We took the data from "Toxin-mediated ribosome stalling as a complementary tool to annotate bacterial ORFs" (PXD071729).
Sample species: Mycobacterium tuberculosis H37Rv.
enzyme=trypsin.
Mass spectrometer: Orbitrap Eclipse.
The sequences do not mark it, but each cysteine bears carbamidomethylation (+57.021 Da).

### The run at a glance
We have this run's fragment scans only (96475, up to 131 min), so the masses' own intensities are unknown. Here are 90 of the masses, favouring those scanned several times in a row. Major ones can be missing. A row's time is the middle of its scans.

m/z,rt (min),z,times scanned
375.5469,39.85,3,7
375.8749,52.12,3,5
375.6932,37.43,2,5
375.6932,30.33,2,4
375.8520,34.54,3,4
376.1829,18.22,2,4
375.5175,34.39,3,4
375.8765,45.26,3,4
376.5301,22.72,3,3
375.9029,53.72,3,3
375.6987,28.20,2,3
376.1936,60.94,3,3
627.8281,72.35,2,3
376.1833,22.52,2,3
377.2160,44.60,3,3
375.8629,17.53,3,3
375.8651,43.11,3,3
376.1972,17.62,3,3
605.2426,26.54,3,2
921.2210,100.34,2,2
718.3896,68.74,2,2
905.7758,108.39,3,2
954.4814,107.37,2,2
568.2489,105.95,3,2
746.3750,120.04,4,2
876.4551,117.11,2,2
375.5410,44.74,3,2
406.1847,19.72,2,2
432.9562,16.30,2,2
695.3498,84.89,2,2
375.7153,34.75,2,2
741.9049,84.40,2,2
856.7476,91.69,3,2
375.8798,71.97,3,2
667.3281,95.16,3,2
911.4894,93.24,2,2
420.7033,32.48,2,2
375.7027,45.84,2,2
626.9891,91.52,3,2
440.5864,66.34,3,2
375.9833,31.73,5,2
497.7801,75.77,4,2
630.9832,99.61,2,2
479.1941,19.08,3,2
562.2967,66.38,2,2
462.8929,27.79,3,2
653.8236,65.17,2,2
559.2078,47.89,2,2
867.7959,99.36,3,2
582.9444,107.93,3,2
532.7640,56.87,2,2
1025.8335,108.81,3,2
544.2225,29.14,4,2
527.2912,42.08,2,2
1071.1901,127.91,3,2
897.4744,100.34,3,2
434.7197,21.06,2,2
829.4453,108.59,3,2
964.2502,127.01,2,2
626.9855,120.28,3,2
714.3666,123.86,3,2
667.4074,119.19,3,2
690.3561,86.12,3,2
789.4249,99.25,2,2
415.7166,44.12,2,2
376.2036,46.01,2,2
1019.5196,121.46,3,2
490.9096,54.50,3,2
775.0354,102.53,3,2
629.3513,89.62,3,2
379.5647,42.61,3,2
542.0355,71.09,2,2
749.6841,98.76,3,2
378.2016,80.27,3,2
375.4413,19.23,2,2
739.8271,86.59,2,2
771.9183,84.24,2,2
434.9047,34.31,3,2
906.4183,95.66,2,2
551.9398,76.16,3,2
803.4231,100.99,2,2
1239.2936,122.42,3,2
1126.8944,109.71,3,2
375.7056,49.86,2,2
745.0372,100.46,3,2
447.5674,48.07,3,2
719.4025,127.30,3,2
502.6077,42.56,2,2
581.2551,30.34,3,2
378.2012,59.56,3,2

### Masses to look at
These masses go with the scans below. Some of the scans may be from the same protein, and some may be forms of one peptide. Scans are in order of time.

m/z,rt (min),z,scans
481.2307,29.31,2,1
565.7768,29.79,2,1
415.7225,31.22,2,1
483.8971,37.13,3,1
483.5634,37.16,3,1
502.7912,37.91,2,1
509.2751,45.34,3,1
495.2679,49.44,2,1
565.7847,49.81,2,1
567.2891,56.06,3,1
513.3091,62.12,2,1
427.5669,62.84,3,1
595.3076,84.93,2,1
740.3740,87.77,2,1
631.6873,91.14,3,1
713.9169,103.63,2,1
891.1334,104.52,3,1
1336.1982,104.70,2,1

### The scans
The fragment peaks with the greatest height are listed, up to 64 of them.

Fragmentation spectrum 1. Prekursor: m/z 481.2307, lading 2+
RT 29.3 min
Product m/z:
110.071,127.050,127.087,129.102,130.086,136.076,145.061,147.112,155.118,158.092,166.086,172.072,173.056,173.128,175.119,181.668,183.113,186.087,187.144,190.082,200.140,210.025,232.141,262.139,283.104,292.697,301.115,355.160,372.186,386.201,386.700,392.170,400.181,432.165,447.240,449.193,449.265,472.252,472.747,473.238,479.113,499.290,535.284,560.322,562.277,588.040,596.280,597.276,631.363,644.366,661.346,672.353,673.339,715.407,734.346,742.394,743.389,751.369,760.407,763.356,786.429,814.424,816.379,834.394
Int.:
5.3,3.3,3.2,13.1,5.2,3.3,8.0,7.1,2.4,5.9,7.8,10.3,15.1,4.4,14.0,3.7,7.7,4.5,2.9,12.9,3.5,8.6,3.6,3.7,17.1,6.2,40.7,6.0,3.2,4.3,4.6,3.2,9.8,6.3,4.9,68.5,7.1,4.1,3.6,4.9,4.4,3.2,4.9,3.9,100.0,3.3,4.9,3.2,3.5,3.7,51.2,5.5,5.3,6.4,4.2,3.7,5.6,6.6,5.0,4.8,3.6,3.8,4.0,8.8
Best match: DGQVIGCGR
Estimated probability: 0.99
Source protein: HNH nuclease domain-containing protein (Rv1765c, O06798)
Assigned peaks: y1 = 175.119, y2 = 232.141, y3 = 392.170, y4 = 449.193, y5 = 562.277, y6 = 661.346, b2 = 173.056, b3 = 301.115, b4 = 400.181, y1-NH3 = 158.092, y4-NH3 = 432.165, b3-H2O = 283.104, a2 = 145.061, a4 = 372.186, int GQ = 186.087

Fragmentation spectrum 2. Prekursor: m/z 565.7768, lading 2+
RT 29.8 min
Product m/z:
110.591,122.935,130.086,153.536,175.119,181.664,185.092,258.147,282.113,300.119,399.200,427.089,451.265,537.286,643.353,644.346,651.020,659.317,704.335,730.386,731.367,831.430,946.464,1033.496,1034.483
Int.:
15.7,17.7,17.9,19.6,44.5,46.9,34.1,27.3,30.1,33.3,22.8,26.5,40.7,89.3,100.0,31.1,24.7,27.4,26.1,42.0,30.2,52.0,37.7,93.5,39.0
Best match: PSDTSPNGLSR
Estimated probability: 0.99
Source protein: Probable transcriptional regulatory protein (Possibly TetR-family) (Rv0158, O53641)
Assigned peaks: y1 = 175.119, y6 = 643.353, y7 = 730.386, y8 = 831.430, y9 = 946.464, y10 = 1033.496, b2 = 185.092, b3 = 300.119, b3-H2O = 282.113, int GLS = 258.147

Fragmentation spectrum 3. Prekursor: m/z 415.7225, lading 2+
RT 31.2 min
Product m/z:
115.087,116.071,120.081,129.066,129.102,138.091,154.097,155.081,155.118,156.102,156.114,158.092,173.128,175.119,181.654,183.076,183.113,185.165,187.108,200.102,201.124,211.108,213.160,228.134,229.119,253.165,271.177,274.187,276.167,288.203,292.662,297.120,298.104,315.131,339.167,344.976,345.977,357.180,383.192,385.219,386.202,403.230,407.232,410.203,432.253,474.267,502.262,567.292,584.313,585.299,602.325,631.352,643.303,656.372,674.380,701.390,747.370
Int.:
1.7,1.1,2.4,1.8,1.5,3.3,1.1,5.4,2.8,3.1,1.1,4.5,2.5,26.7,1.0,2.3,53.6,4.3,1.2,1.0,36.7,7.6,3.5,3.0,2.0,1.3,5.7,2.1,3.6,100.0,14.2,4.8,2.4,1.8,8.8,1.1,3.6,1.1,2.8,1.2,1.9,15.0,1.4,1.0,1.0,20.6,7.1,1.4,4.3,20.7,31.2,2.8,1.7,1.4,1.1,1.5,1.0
Best match: EVQADIR
Estimated probability: 0.99
Source protein: Small ribosomal subunit protein uS13 (rpsM, P9WH61)
Assigned peaks: y1 = 175.119, y2 = 288.203, y3 = 403.230, y4 = 474.267, y5 = 602.325, y6 = 701.390, b2 = 229.119, b3 = 357.180, y1-NH3 = 158.092, y2-NH3 = 271.177, y3-H2O = 385.219, y3-NH3 = 386.202, y5-H2O = 584.313, y5-NH3 = 585.299, y5-H2O++ = 292.662, b2-H2O = 211.108, b3-H2O = 339.167, b4-H2O = 410.203, a2 = 201.124, int QA = 200.102, int VQ = 228.134, int QAD = 315.131

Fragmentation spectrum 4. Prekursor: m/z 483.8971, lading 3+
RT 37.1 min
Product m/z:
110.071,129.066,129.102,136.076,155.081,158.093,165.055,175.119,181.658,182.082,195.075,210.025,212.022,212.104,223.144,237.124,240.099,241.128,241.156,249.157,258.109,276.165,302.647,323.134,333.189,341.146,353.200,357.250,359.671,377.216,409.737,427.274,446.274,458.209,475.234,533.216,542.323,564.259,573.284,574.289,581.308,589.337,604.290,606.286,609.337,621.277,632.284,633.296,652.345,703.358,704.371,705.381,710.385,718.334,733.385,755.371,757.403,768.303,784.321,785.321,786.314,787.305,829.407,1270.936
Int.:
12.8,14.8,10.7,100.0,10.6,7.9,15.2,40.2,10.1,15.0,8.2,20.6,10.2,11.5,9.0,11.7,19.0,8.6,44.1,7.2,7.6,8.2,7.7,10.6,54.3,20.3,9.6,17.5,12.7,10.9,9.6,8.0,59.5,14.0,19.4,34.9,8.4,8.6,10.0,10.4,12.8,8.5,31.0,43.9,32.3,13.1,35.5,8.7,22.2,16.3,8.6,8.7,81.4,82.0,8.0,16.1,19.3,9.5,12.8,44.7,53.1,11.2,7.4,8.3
Best match: DRTCVVPGCGATR via the M+1 peak
Estimated probability: 0.99
Source protein: HNH nuclease domain-containing protein (Rv1765c, O06798)
Assigned peaks: y1 = 175.119, y2 = 276.165, y5 = 564.259, y6 = 621.277, y7 = 718.334, y7++ = 359.671, b4 = 533.216, b5 = 632.284, y1-NH3 = 158.093, b4-H2O++ = 258.109, a5 = 604.290

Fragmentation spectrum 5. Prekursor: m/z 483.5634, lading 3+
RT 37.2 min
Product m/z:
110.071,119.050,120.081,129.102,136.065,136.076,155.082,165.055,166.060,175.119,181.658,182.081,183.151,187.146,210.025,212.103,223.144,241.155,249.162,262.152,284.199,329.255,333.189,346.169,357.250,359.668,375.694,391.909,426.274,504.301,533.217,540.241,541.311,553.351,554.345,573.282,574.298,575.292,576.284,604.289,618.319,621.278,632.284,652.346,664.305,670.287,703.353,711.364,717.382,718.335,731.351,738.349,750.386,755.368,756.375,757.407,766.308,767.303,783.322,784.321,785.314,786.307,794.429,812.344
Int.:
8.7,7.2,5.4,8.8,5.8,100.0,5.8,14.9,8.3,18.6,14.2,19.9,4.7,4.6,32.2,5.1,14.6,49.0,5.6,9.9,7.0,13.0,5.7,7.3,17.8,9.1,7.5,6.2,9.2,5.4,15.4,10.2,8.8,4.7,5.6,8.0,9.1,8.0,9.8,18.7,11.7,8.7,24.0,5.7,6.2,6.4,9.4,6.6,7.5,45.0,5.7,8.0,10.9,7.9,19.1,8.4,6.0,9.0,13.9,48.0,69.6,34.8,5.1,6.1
Best match: DRTCVVPGCGATR
Estimated probability: 0.90
Source protein: HNH nuclease domain-containing protein (Rv1765c, O06798)
Assigned peaks: y1 = 175.119, y6 = 621.278, y7 = 718.335, y7++ = 359.668, b4 = 533.217, b5 = 632.284, b6 = 731.351, a5 = 604.289, a6 = 703.353

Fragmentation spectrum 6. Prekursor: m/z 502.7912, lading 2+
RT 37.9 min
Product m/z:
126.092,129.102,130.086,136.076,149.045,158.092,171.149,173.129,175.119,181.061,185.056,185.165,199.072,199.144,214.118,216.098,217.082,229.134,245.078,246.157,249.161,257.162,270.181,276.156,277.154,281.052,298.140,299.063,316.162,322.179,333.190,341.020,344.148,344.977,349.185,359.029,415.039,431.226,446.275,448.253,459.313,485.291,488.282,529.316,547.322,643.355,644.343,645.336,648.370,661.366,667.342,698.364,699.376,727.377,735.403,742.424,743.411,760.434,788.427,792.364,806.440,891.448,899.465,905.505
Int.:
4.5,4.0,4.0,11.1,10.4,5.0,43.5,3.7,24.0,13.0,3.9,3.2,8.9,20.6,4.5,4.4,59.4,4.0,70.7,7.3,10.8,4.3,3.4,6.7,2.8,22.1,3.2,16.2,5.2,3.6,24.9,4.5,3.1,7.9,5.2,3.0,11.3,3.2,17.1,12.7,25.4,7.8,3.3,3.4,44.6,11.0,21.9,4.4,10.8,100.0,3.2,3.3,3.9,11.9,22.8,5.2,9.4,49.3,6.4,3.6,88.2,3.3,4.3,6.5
Best match: VVASTVVSSR
Estimated probability: 0.99
Source protein: Probable phosphomannomutase PmmB (Phosphomannose mutase) (pmmB, O53360)
Assigned peaks: y1 = 175.119, y3 = 349.185, y4 = 448.253, y5 = 547.322, y6 = 648.370, y7 = 735.403, y8 = 806.440, y9 = 905.505, b2 = 199.144, b3 = 270.181, y1-NH3 = 158.092, y4-NH3 = 431.226, y5-H2O = 529.316, y8-H2O = 788.427, a2 = 171.149
Probably co-isolated: DEVNTLSAR [z=2] - b2 = 245.078, y2 = 246.157, y3 = 333.190, b3 = 344.148, y4 = 446.275, y6 = 661.366, y7 = 760.434

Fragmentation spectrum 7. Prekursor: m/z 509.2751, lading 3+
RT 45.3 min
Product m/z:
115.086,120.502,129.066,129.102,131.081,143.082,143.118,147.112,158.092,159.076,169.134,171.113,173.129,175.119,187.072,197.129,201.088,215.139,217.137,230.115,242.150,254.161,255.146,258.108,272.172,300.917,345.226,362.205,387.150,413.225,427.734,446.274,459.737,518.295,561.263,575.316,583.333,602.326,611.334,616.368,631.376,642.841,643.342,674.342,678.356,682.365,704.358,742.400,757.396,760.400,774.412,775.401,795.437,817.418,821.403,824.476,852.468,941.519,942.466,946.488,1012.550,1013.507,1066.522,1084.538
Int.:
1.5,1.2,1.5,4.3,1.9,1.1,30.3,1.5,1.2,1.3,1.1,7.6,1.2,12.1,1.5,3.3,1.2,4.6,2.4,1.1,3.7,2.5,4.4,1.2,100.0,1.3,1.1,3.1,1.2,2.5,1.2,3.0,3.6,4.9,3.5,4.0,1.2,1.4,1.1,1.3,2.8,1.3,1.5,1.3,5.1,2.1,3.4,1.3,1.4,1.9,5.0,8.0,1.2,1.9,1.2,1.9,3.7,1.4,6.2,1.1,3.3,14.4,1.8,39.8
Best match: GLAANRPTALSSDPR
Estimated probability: 0.98
Source protein: Putative antitoxin VapB29 (vapB29, P9WJ37)
Assigned peaks: y1 = 175.119, y2 = 272.172, y5 = 561.263, y6 = 674.342, y12++ = 642.841, y13++ = 678.356, b2 = 171.113, b3 = 242.150, b6 = 583.333, b9 = 852.468, y1-NH3 = 158.092, y2-H2O = 254.161, y2-NH3 = 255.146, a2 = 143.118, a9 = 824.476, int AA-CO = 115.086, int AA = 143.082, int SSDP = 387.150, int AANR = 413.225, y12++ iso1 = 643.342

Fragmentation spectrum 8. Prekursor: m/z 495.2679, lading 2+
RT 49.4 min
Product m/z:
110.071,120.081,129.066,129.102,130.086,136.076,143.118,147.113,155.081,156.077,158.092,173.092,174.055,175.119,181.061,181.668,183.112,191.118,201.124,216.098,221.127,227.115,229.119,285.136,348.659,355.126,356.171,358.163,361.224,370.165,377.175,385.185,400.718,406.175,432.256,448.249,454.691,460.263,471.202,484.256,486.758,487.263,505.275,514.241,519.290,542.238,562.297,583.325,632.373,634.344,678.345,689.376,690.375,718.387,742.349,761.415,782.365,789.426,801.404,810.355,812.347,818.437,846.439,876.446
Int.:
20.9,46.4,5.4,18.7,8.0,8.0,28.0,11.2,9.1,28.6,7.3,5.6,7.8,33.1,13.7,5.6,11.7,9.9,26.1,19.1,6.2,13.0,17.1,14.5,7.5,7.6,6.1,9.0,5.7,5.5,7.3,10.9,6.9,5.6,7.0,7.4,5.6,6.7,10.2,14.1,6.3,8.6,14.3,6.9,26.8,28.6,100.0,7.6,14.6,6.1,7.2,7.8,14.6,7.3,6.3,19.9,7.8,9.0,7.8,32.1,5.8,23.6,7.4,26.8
Best match: IDELSASVR
Estimated probability: 0.99
Source protein: Probable phosphomannomutase PmmB (Phosphomannose mutase) (pmmB, O53360)
Assigned peaks: y1 = 175.119, y3 = 361.224, y4 = 432.256, y5 = 519.290, y6 = 632.373, y7 = 761.415, y8 = 876.446, b2 = 229.119, b3 = 358.163, y1-NH3 = 158.092, a2 = 201.124, precursor-NH3++ = 486.758

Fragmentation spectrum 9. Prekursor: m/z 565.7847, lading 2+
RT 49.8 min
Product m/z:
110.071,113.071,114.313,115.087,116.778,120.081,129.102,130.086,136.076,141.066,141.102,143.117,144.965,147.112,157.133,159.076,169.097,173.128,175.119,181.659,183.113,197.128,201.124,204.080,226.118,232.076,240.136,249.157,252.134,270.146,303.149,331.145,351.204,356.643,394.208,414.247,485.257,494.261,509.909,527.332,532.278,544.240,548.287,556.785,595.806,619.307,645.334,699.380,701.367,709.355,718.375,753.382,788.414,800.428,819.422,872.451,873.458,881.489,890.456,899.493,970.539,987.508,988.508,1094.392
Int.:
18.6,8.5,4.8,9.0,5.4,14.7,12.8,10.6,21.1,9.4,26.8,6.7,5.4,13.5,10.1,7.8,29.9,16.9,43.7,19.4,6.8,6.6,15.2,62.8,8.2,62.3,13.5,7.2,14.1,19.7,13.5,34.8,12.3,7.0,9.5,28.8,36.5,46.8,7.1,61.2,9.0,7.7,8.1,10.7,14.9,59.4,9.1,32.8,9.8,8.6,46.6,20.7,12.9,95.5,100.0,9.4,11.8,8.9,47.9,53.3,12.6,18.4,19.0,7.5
Best match: CAVTGDLPAAR
Estimated probability: 0.99
Source protein: Probable phosphomannomutase PmmB (Phosphomannose mutase) (pmmB, O53360)
Assigned peaks: y1 = 175.119, y4 = 414.247, y5 = 527.332, y7 = 699.380, y8 = 800.428, y9 = 899.493, y10 = 970.539, b2 = 232.076, b3 = 331.145, y9-H2O = 881.489, a2 = 204.080, a3 = 303.149, precursor-H2O++ = 556.785
Probably co-isolated: AAPATVSELDR [z=2] - b3 = 240.136, y5 = 619.307, y6 = 718.375, y7 = 819.422, y8 = 890.456, y9 = 987.508

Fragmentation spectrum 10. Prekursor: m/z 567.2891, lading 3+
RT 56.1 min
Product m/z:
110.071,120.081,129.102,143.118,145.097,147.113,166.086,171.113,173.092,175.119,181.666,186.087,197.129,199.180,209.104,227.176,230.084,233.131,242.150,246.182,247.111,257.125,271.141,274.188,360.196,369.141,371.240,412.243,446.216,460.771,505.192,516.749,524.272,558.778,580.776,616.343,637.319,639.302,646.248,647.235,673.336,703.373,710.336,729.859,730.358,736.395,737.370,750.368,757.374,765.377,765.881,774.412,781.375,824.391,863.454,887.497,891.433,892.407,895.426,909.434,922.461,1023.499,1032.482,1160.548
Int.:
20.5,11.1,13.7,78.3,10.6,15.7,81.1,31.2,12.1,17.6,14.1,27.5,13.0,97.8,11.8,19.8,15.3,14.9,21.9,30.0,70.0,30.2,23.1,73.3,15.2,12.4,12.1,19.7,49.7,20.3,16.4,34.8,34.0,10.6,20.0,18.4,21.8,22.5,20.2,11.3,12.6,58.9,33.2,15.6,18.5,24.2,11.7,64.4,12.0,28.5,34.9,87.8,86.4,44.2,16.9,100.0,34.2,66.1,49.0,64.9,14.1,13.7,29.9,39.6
Best match: AVANAIGAHASTAEFNR
Estimated probability: 0.99
Source protein: Uncharacterized protein Rv2240c (Rv2240c, P9WLG7)
Assigned peaks: y1 = 175.119, y7 = 824.391, y8 = 895.426, y9 = 1032.482, y9++ = 516.749, y11 = 1160.548, y11++ = 580.776, y12++ = 637.319, y14++ = 729.859, y15++ = 765.377, b2 = 171.113, b3 = 242.150, a2 = 143.118, int ANA = 257.125, imm. H = 110.071, imm. F = 120.081, y14++ iso1 = 730.358, y15++ iso1 = 765.881

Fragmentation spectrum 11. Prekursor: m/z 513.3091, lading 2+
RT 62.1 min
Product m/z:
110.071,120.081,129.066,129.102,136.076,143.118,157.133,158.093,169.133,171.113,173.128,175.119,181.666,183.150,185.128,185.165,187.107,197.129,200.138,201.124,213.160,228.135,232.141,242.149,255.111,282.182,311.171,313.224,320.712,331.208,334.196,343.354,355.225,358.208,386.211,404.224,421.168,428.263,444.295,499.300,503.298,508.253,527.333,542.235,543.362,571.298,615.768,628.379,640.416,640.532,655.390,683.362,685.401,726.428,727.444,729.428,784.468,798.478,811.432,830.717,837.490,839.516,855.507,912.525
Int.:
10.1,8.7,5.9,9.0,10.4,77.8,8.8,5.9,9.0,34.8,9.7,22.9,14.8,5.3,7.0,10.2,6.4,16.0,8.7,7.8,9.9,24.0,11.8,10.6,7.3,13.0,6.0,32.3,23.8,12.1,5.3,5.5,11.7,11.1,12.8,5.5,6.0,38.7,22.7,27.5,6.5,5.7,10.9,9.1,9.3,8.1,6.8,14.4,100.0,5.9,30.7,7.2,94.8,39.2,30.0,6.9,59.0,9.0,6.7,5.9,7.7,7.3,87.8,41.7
Best match: GLAGSPVIVGR
Estimated probability: 0.99
Source protein: Probable phosphomannomutase PmmB (Phosphomannose mutase) (pmmB, O53360)
Assigned peaks: y1 = 175.119, y2 = 232.141, y3 = 331.208, y4 = 444.295, y5 = 543.362, y6 = 640.416, y6++ = 320.712, y7 = 727.444, y8 = 784.468, y9 = 855.507, y9++ = 428.263, b2 = 171.113, b3 = 242.149, b5 = 386.211, y1-NH3 = 158.093, y7-H2O++ = 355.225, y9-H2O = 837.490, a2 = 143.118, a5 = 358.208, int AG = 129.066, int LA-CO = 157.133, int PV-CO = 169.133, int LA = 185.128, int VI-CO = 185.165, int PV = 197.129, int VI = 213.160

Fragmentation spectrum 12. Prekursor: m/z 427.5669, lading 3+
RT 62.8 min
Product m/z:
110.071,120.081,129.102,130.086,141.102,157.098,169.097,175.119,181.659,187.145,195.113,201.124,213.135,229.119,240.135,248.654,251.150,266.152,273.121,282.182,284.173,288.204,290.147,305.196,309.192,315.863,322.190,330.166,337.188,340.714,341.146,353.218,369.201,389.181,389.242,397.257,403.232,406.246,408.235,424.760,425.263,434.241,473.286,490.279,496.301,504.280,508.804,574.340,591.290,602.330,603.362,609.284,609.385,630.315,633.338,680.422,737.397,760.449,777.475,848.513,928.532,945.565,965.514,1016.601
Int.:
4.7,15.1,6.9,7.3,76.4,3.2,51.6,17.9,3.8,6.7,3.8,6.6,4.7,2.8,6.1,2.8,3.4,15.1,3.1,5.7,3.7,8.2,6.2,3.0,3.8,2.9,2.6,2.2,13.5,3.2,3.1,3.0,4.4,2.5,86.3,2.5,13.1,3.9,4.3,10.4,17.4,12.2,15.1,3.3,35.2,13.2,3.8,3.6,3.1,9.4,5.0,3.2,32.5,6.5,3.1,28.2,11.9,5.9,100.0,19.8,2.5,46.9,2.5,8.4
Best match: TTIDLPQDLHK
Estimated probability: 0.90
Source protein: Putative antitoxin VapB29 (vapB29, P9WJ37)
Assigned peaks: y2 = 284.173, y3 = 397.257, y6 = 737.397, y6++ = 369.201, y8 = 965.514, y1-H2O = 129.102, y1-NH3 = 130.086, imm. H = 110.071

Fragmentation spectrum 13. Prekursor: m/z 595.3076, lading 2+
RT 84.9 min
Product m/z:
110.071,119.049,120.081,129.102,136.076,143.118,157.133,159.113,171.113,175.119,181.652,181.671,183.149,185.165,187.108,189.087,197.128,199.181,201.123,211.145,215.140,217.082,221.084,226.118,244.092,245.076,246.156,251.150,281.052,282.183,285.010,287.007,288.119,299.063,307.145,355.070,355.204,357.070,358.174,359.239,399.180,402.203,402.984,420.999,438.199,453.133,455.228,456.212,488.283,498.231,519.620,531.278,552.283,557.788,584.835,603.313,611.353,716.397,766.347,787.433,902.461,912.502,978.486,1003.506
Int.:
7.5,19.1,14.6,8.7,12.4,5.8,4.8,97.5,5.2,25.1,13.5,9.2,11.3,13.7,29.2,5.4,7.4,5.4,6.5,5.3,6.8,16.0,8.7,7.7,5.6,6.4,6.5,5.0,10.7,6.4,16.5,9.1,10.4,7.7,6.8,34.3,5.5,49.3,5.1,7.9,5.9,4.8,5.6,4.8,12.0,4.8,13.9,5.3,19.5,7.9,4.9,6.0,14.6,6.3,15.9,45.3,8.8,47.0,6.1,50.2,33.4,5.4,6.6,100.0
Best match: SVTDALDELAR
Estimated probability: 0.99
Source protein: Probable phosphomannomutase PmmB (Phosphomannose mutase) (pmmB, O53360)
Assigned peaks: y1 = 175.119, y2 = 246.156, y3 = 359.239, y4 = 488.283, y5 = 603.313, y6 = 716.397, y7 = 787.433, y8 = 902.461, y9 = 1003.506, b2 = 187.108, b5-H2O = 456.212, a2 = 159.113, int TD-CO = 189.087, int VT = 201.123, int TD = 217.082, int DE = 245.076, int TDA = 288.119

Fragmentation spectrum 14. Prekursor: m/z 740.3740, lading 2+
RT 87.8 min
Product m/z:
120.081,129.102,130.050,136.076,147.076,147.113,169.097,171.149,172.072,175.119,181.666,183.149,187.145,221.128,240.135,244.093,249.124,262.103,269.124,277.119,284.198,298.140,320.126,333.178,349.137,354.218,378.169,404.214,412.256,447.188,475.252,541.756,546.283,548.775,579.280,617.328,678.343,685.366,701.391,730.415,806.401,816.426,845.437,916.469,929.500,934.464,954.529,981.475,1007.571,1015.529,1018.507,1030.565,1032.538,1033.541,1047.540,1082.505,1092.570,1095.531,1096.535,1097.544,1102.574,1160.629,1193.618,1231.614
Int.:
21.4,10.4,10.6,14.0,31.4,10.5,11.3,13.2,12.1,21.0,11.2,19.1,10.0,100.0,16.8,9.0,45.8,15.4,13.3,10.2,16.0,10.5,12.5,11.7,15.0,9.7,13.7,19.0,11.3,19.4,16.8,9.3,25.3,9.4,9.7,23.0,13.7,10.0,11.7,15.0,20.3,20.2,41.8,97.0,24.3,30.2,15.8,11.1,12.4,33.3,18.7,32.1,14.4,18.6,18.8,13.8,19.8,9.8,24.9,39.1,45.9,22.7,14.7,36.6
Best match: TFESVADLAAAAGEK
Estimated probability: 0.99
Source protein: 3-hydroxyacyl-thioester dehydratase Z (htdZ, P9WNP3)
Assigned peaks: y1 = 147.113, y3 = 333.178, y4 = 404.214, y5 = 475.252, y6 = 546.283, y7 = 617.328, y8 = 730.415, y9 = 845.437, y10 = 916.469, y11 = 1015.529, y12 = 1102.574, y13 = 1231.614, b2 = 249.124, b3 = 378.169, b9 = 934.464, y1-H2O = 129.102, b4-H2O = 447.188, a2 = 221.128, int FE = 277.119, imm. F = 120.081

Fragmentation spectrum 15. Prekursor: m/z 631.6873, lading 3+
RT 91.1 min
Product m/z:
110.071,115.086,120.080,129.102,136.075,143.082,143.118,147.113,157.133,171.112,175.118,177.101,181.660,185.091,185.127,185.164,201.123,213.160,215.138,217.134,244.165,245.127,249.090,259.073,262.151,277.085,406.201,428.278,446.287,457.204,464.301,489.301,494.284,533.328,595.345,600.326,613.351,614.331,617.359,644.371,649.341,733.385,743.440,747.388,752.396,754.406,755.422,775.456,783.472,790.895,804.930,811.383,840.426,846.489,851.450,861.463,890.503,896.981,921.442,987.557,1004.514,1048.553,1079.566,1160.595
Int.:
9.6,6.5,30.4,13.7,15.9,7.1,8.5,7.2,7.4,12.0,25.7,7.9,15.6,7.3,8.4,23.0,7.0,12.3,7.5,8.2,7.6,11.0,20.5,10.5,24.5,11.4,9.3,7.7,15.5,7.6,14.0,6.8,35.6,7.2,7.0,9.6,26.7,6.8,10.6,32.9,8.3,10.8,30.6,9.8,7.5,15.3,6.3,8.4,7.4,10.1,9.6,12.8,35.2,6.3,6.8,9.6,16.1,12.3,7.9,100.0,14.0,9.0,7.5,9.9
Best match: VALTPLHGVGGAMAVETLR via the M+1 peak
Estimated probability: 0.99
Source protein: Probable phosphomannomutase PmmB (Phosphomannose mutase) (pmmB, O53360)
Assigned peaks: y1 = 175.118, y5 = 617.359, y10 = 1004.514, y12 = 1160.595, y13++ = 649.341, y15++ = 754.406, y16++ = 804.930, y17++ = 861.463, y18++ = 896.981, b2 = 171.112, b16++ = 752.396, y5-NH3 = 600.326, a2 = 143.118, imm. H = 110.071

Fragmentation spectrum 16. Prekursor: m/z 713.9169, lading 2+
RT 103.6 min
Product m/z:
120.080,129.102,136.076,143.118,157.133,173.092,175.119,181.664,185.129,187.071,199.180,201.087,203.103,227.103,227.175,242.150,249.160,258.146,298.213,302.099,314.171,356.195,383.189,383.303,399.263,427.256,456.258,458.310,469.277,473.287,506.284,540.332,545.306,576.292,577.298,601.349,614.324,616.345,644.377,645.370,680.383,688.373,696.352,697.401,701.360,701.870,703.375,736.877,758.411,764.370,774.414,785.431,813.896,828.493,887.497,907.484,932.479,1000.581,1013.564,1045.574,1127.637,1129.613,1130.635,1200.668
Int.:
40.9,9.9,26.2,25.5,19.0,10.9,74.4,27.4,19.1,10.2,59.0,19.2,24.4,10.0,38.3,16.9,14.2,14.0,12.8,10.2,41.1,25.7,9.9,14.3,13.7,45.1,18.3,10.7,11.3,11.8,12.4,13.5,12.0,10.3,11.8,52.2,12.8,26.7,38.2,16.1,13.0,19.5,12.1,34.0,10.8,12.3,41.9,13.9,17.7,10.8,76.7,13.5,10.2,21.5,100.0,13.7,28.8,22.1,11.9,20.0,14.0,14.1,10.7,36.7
Best match: LLAEILASGLAAER
Estimated probability: 0.99
Source protein: Possible transcriptional regulatory protein (Rv2621c, I6Y187)
Assigned peaks: y1 = 175.119, y6 = 616.345, y7 = 703.375, y8 = 774.414, y9 = 887.497, y10 = 1000.581, y11 = 1129.613, y12 = 1200.668, b2 = 227.175, b3 = 298.213, b4 = 427.256, b5 = 540.332, a2 = 199.180, a4 = 399.263, int GLA = 242.150, int SGL = 258.146, int LAE = 314.171

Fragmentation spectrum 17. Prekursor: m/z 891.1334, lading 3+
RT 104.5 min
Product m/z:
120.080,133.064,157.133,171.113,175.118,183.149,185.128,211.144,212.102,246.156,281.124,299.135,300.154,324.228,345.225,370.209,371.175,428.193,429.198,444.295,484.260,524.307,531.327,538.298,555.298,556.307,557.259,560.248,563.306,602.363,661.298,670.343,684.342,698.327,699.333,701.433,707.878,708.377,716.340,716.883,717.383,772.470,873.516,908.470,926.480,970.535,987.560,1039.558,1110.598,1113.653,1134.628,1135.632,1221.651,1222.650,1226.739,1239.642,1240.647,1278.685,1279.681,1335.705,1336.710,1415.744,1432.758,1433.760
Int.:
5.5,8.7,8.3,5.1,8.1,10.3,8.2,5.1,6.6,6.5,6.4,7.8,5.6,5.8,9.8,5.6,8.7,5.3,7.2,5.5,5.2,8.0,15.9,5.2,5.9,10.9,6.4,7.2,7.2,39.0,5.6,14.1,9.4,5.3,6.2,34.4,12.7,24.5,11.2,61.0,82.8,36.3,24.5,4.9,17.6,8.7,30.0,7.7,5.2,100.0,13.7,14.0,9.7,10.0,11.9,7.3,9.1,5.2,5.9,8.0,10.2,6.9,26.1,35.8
Best match: ALGQSVCPILAEPGGSFNTAVASVVAR
Estimated probability: 0.99
Source protein: DUF732 domain-containing protein (Rv3354, O50383)
Assigned peaks: y1 = 175.118, y2 = 246.156, y3 = 345.225, y4 = 444.295, y5 = 531.327, y6 = 602.363, y7 = 701.433, y8 = 772.470, y9 = 873.516, y10 = 987.560, y11 = 1134.628, y12 = 1221.651, y13 = 1278.685, y14 = 1335.705, y15 = 1432.758, y15++ = 716.883, b2 = 185.128, b4 = 370.209, b6 = 556.307, b7 = 716.340, b9 = 926.480, b10 = 1039.558, b11 = 1110.598, b12 = 1239.642, y10-NH3 = 970.535, y15-H2O++ = 707.878, b6-H2O = 538.298, b7-H2O = 698.327, b9-H2O = 908.470, a2 = 157.133, int PI-CO = 183.149, int PI = 211.144, int PGG = 212.102, int PGGS = 299.135, int PIL = 324.228, int CPI = 371.175, int CPIL = 484.260, int PILAE = 524.307, int PGGSFN = 560.248, imm. F = 120.080, y15++ iso1 = 717.383, y11 iso1 = 1135.632, y12 iso1 = 1222.650, b12 iso1 = 1240.647, y13 iso1 = 1279.681, y14 iso1 = 1336.710, y15 iso1 = 1433.760
Probably co-isolated: GLEEQLPGGILLSTVEK [z=2] - b2 = 171.113, b3 = 300.154, b4 = 429.198, b5 = 557.259, y5 = 563.306, b6 = 670.343, y11 = 1113.653, y12 = 1226.739

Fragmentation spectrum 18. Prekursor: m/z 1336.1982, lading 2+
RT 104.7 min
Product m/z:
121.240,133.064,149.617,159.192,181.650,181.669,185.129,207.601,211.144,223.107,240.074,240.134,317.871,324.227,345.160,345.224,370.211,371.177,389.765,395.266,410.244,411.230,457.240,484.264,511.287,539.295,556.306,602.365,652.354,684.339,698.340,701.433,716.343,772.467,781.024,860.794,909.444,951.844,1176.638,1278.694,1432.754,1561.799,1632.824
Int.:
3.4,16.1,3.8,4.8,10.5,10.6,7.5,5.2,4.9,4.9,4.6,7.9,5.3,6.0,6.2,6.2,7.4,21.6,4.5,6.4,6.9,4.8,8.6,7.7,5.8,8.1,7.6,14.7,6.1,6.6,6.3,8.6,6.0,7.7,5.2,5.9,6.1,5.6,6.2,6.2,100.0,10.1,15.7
The same neutral mass as scan 17, in a different charge state and at about the same time. Shared peaks include that scan's b6, b7, y3, y6, y7, y8, y13 and y15.
Best match: ALGQSVCPILAEPGGSFNTAVASVVAR
Estimated probability: 0.99
Source protein: DUF732 domain-containing protein (Rv3354, O50383)
Assigned peaks: y3 = 345.224, y6 = 602.365, y7 = 701.433, y8 = 772.467, y13 = 1278.694, y15 = 1432.754, y16 = 1561.799, y17 = 1632.824, b2 = 185.129, b4 = 370.211, b5 = 457.240, b6 = 556.306, b7 = 716.343, b9-NH3 = 909.444, int PI = 211.144, int PIL = 324.227, int CPI = 371.177, int PILA = 395.266

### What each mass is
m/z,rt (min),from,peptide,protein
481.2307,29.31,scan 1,DGQVIGCGR,HNH nuclease domain-containing protein (O06798)
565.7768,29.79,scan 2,PSDTSPNGLSR,Probable transcriptional regulatory protein (Possibly TetR-family) (O53641)
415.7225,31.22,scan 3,EVQADIR,rpsM
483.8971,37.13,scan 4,DRTCVVPGCGATR via the M+1 peak,HNH nuclease domain-containing protein (O06798)
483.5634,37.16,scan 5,DRTCVVPGCGATR,HNH nuclease domain-containing protein (O06798)
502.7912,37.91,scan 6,VVASTVVSSR,pmmB
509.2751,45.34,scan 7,GLAANRPTALSSDPR,vapB29
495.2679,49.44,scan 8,IDELSASVR,pmmB
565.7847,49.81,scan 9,CAVTGDLPAAR,pmmB
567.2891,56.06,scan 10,AVANAIGAHASTAEFNR,Rv2240c
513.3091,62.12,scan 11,GLAGSPVIVGR,pmmB
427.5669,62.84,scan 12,TTIDLPQDLHK,vapB29
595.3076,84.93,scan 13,SVTDALDELAR,pmmB
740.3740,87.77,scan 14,TFESVADLAAAAGEK,htdZ
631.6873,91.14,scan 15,VALTPLHGVGGAMAVETLR via the M+1 peak,pmmB
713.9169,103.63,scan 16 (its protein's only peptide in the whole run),LLAEILASGLAAER,Possible transcriptional regulatory protein (I6Y187) (rests on one peptide)
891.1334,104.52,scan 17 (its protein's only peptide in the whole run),ALGQSVCPILAEPGGSFNTAVASVVAR,DUF732 domain-containing protein (O50383) (rests on one peptide)
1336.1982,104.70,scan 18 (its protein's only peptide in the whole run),ALGQSVCPILAEPGGSFNTAVASVVAR,DUF732 domain-containing protein (O50383) (rests on one peptide)

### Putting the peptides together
- Scans 1, 4 and 5: 2 peptides of HNH nuclease domain-containing protein (Rv1765c, O06798). These scans cover residues 281-289 and 306-318 of its 365 residues.
- Scans 6, 8, 9, 11, 13 and 15: 6 peptides of Probable phosphomannomutase PmmB (Phosphomannose mutase) (pmmB, O53360). These scans cover residues 73-83, 212-230, 330-339, 415-425, 506-516 and 523-531 of its 534 residues.
- Scans 7 and 12: 2 peptides of Putative antitoxin VapB29 (vapB29, P9WJ37). These scans cover residues 3-13 and 37-51 of its 75 residues.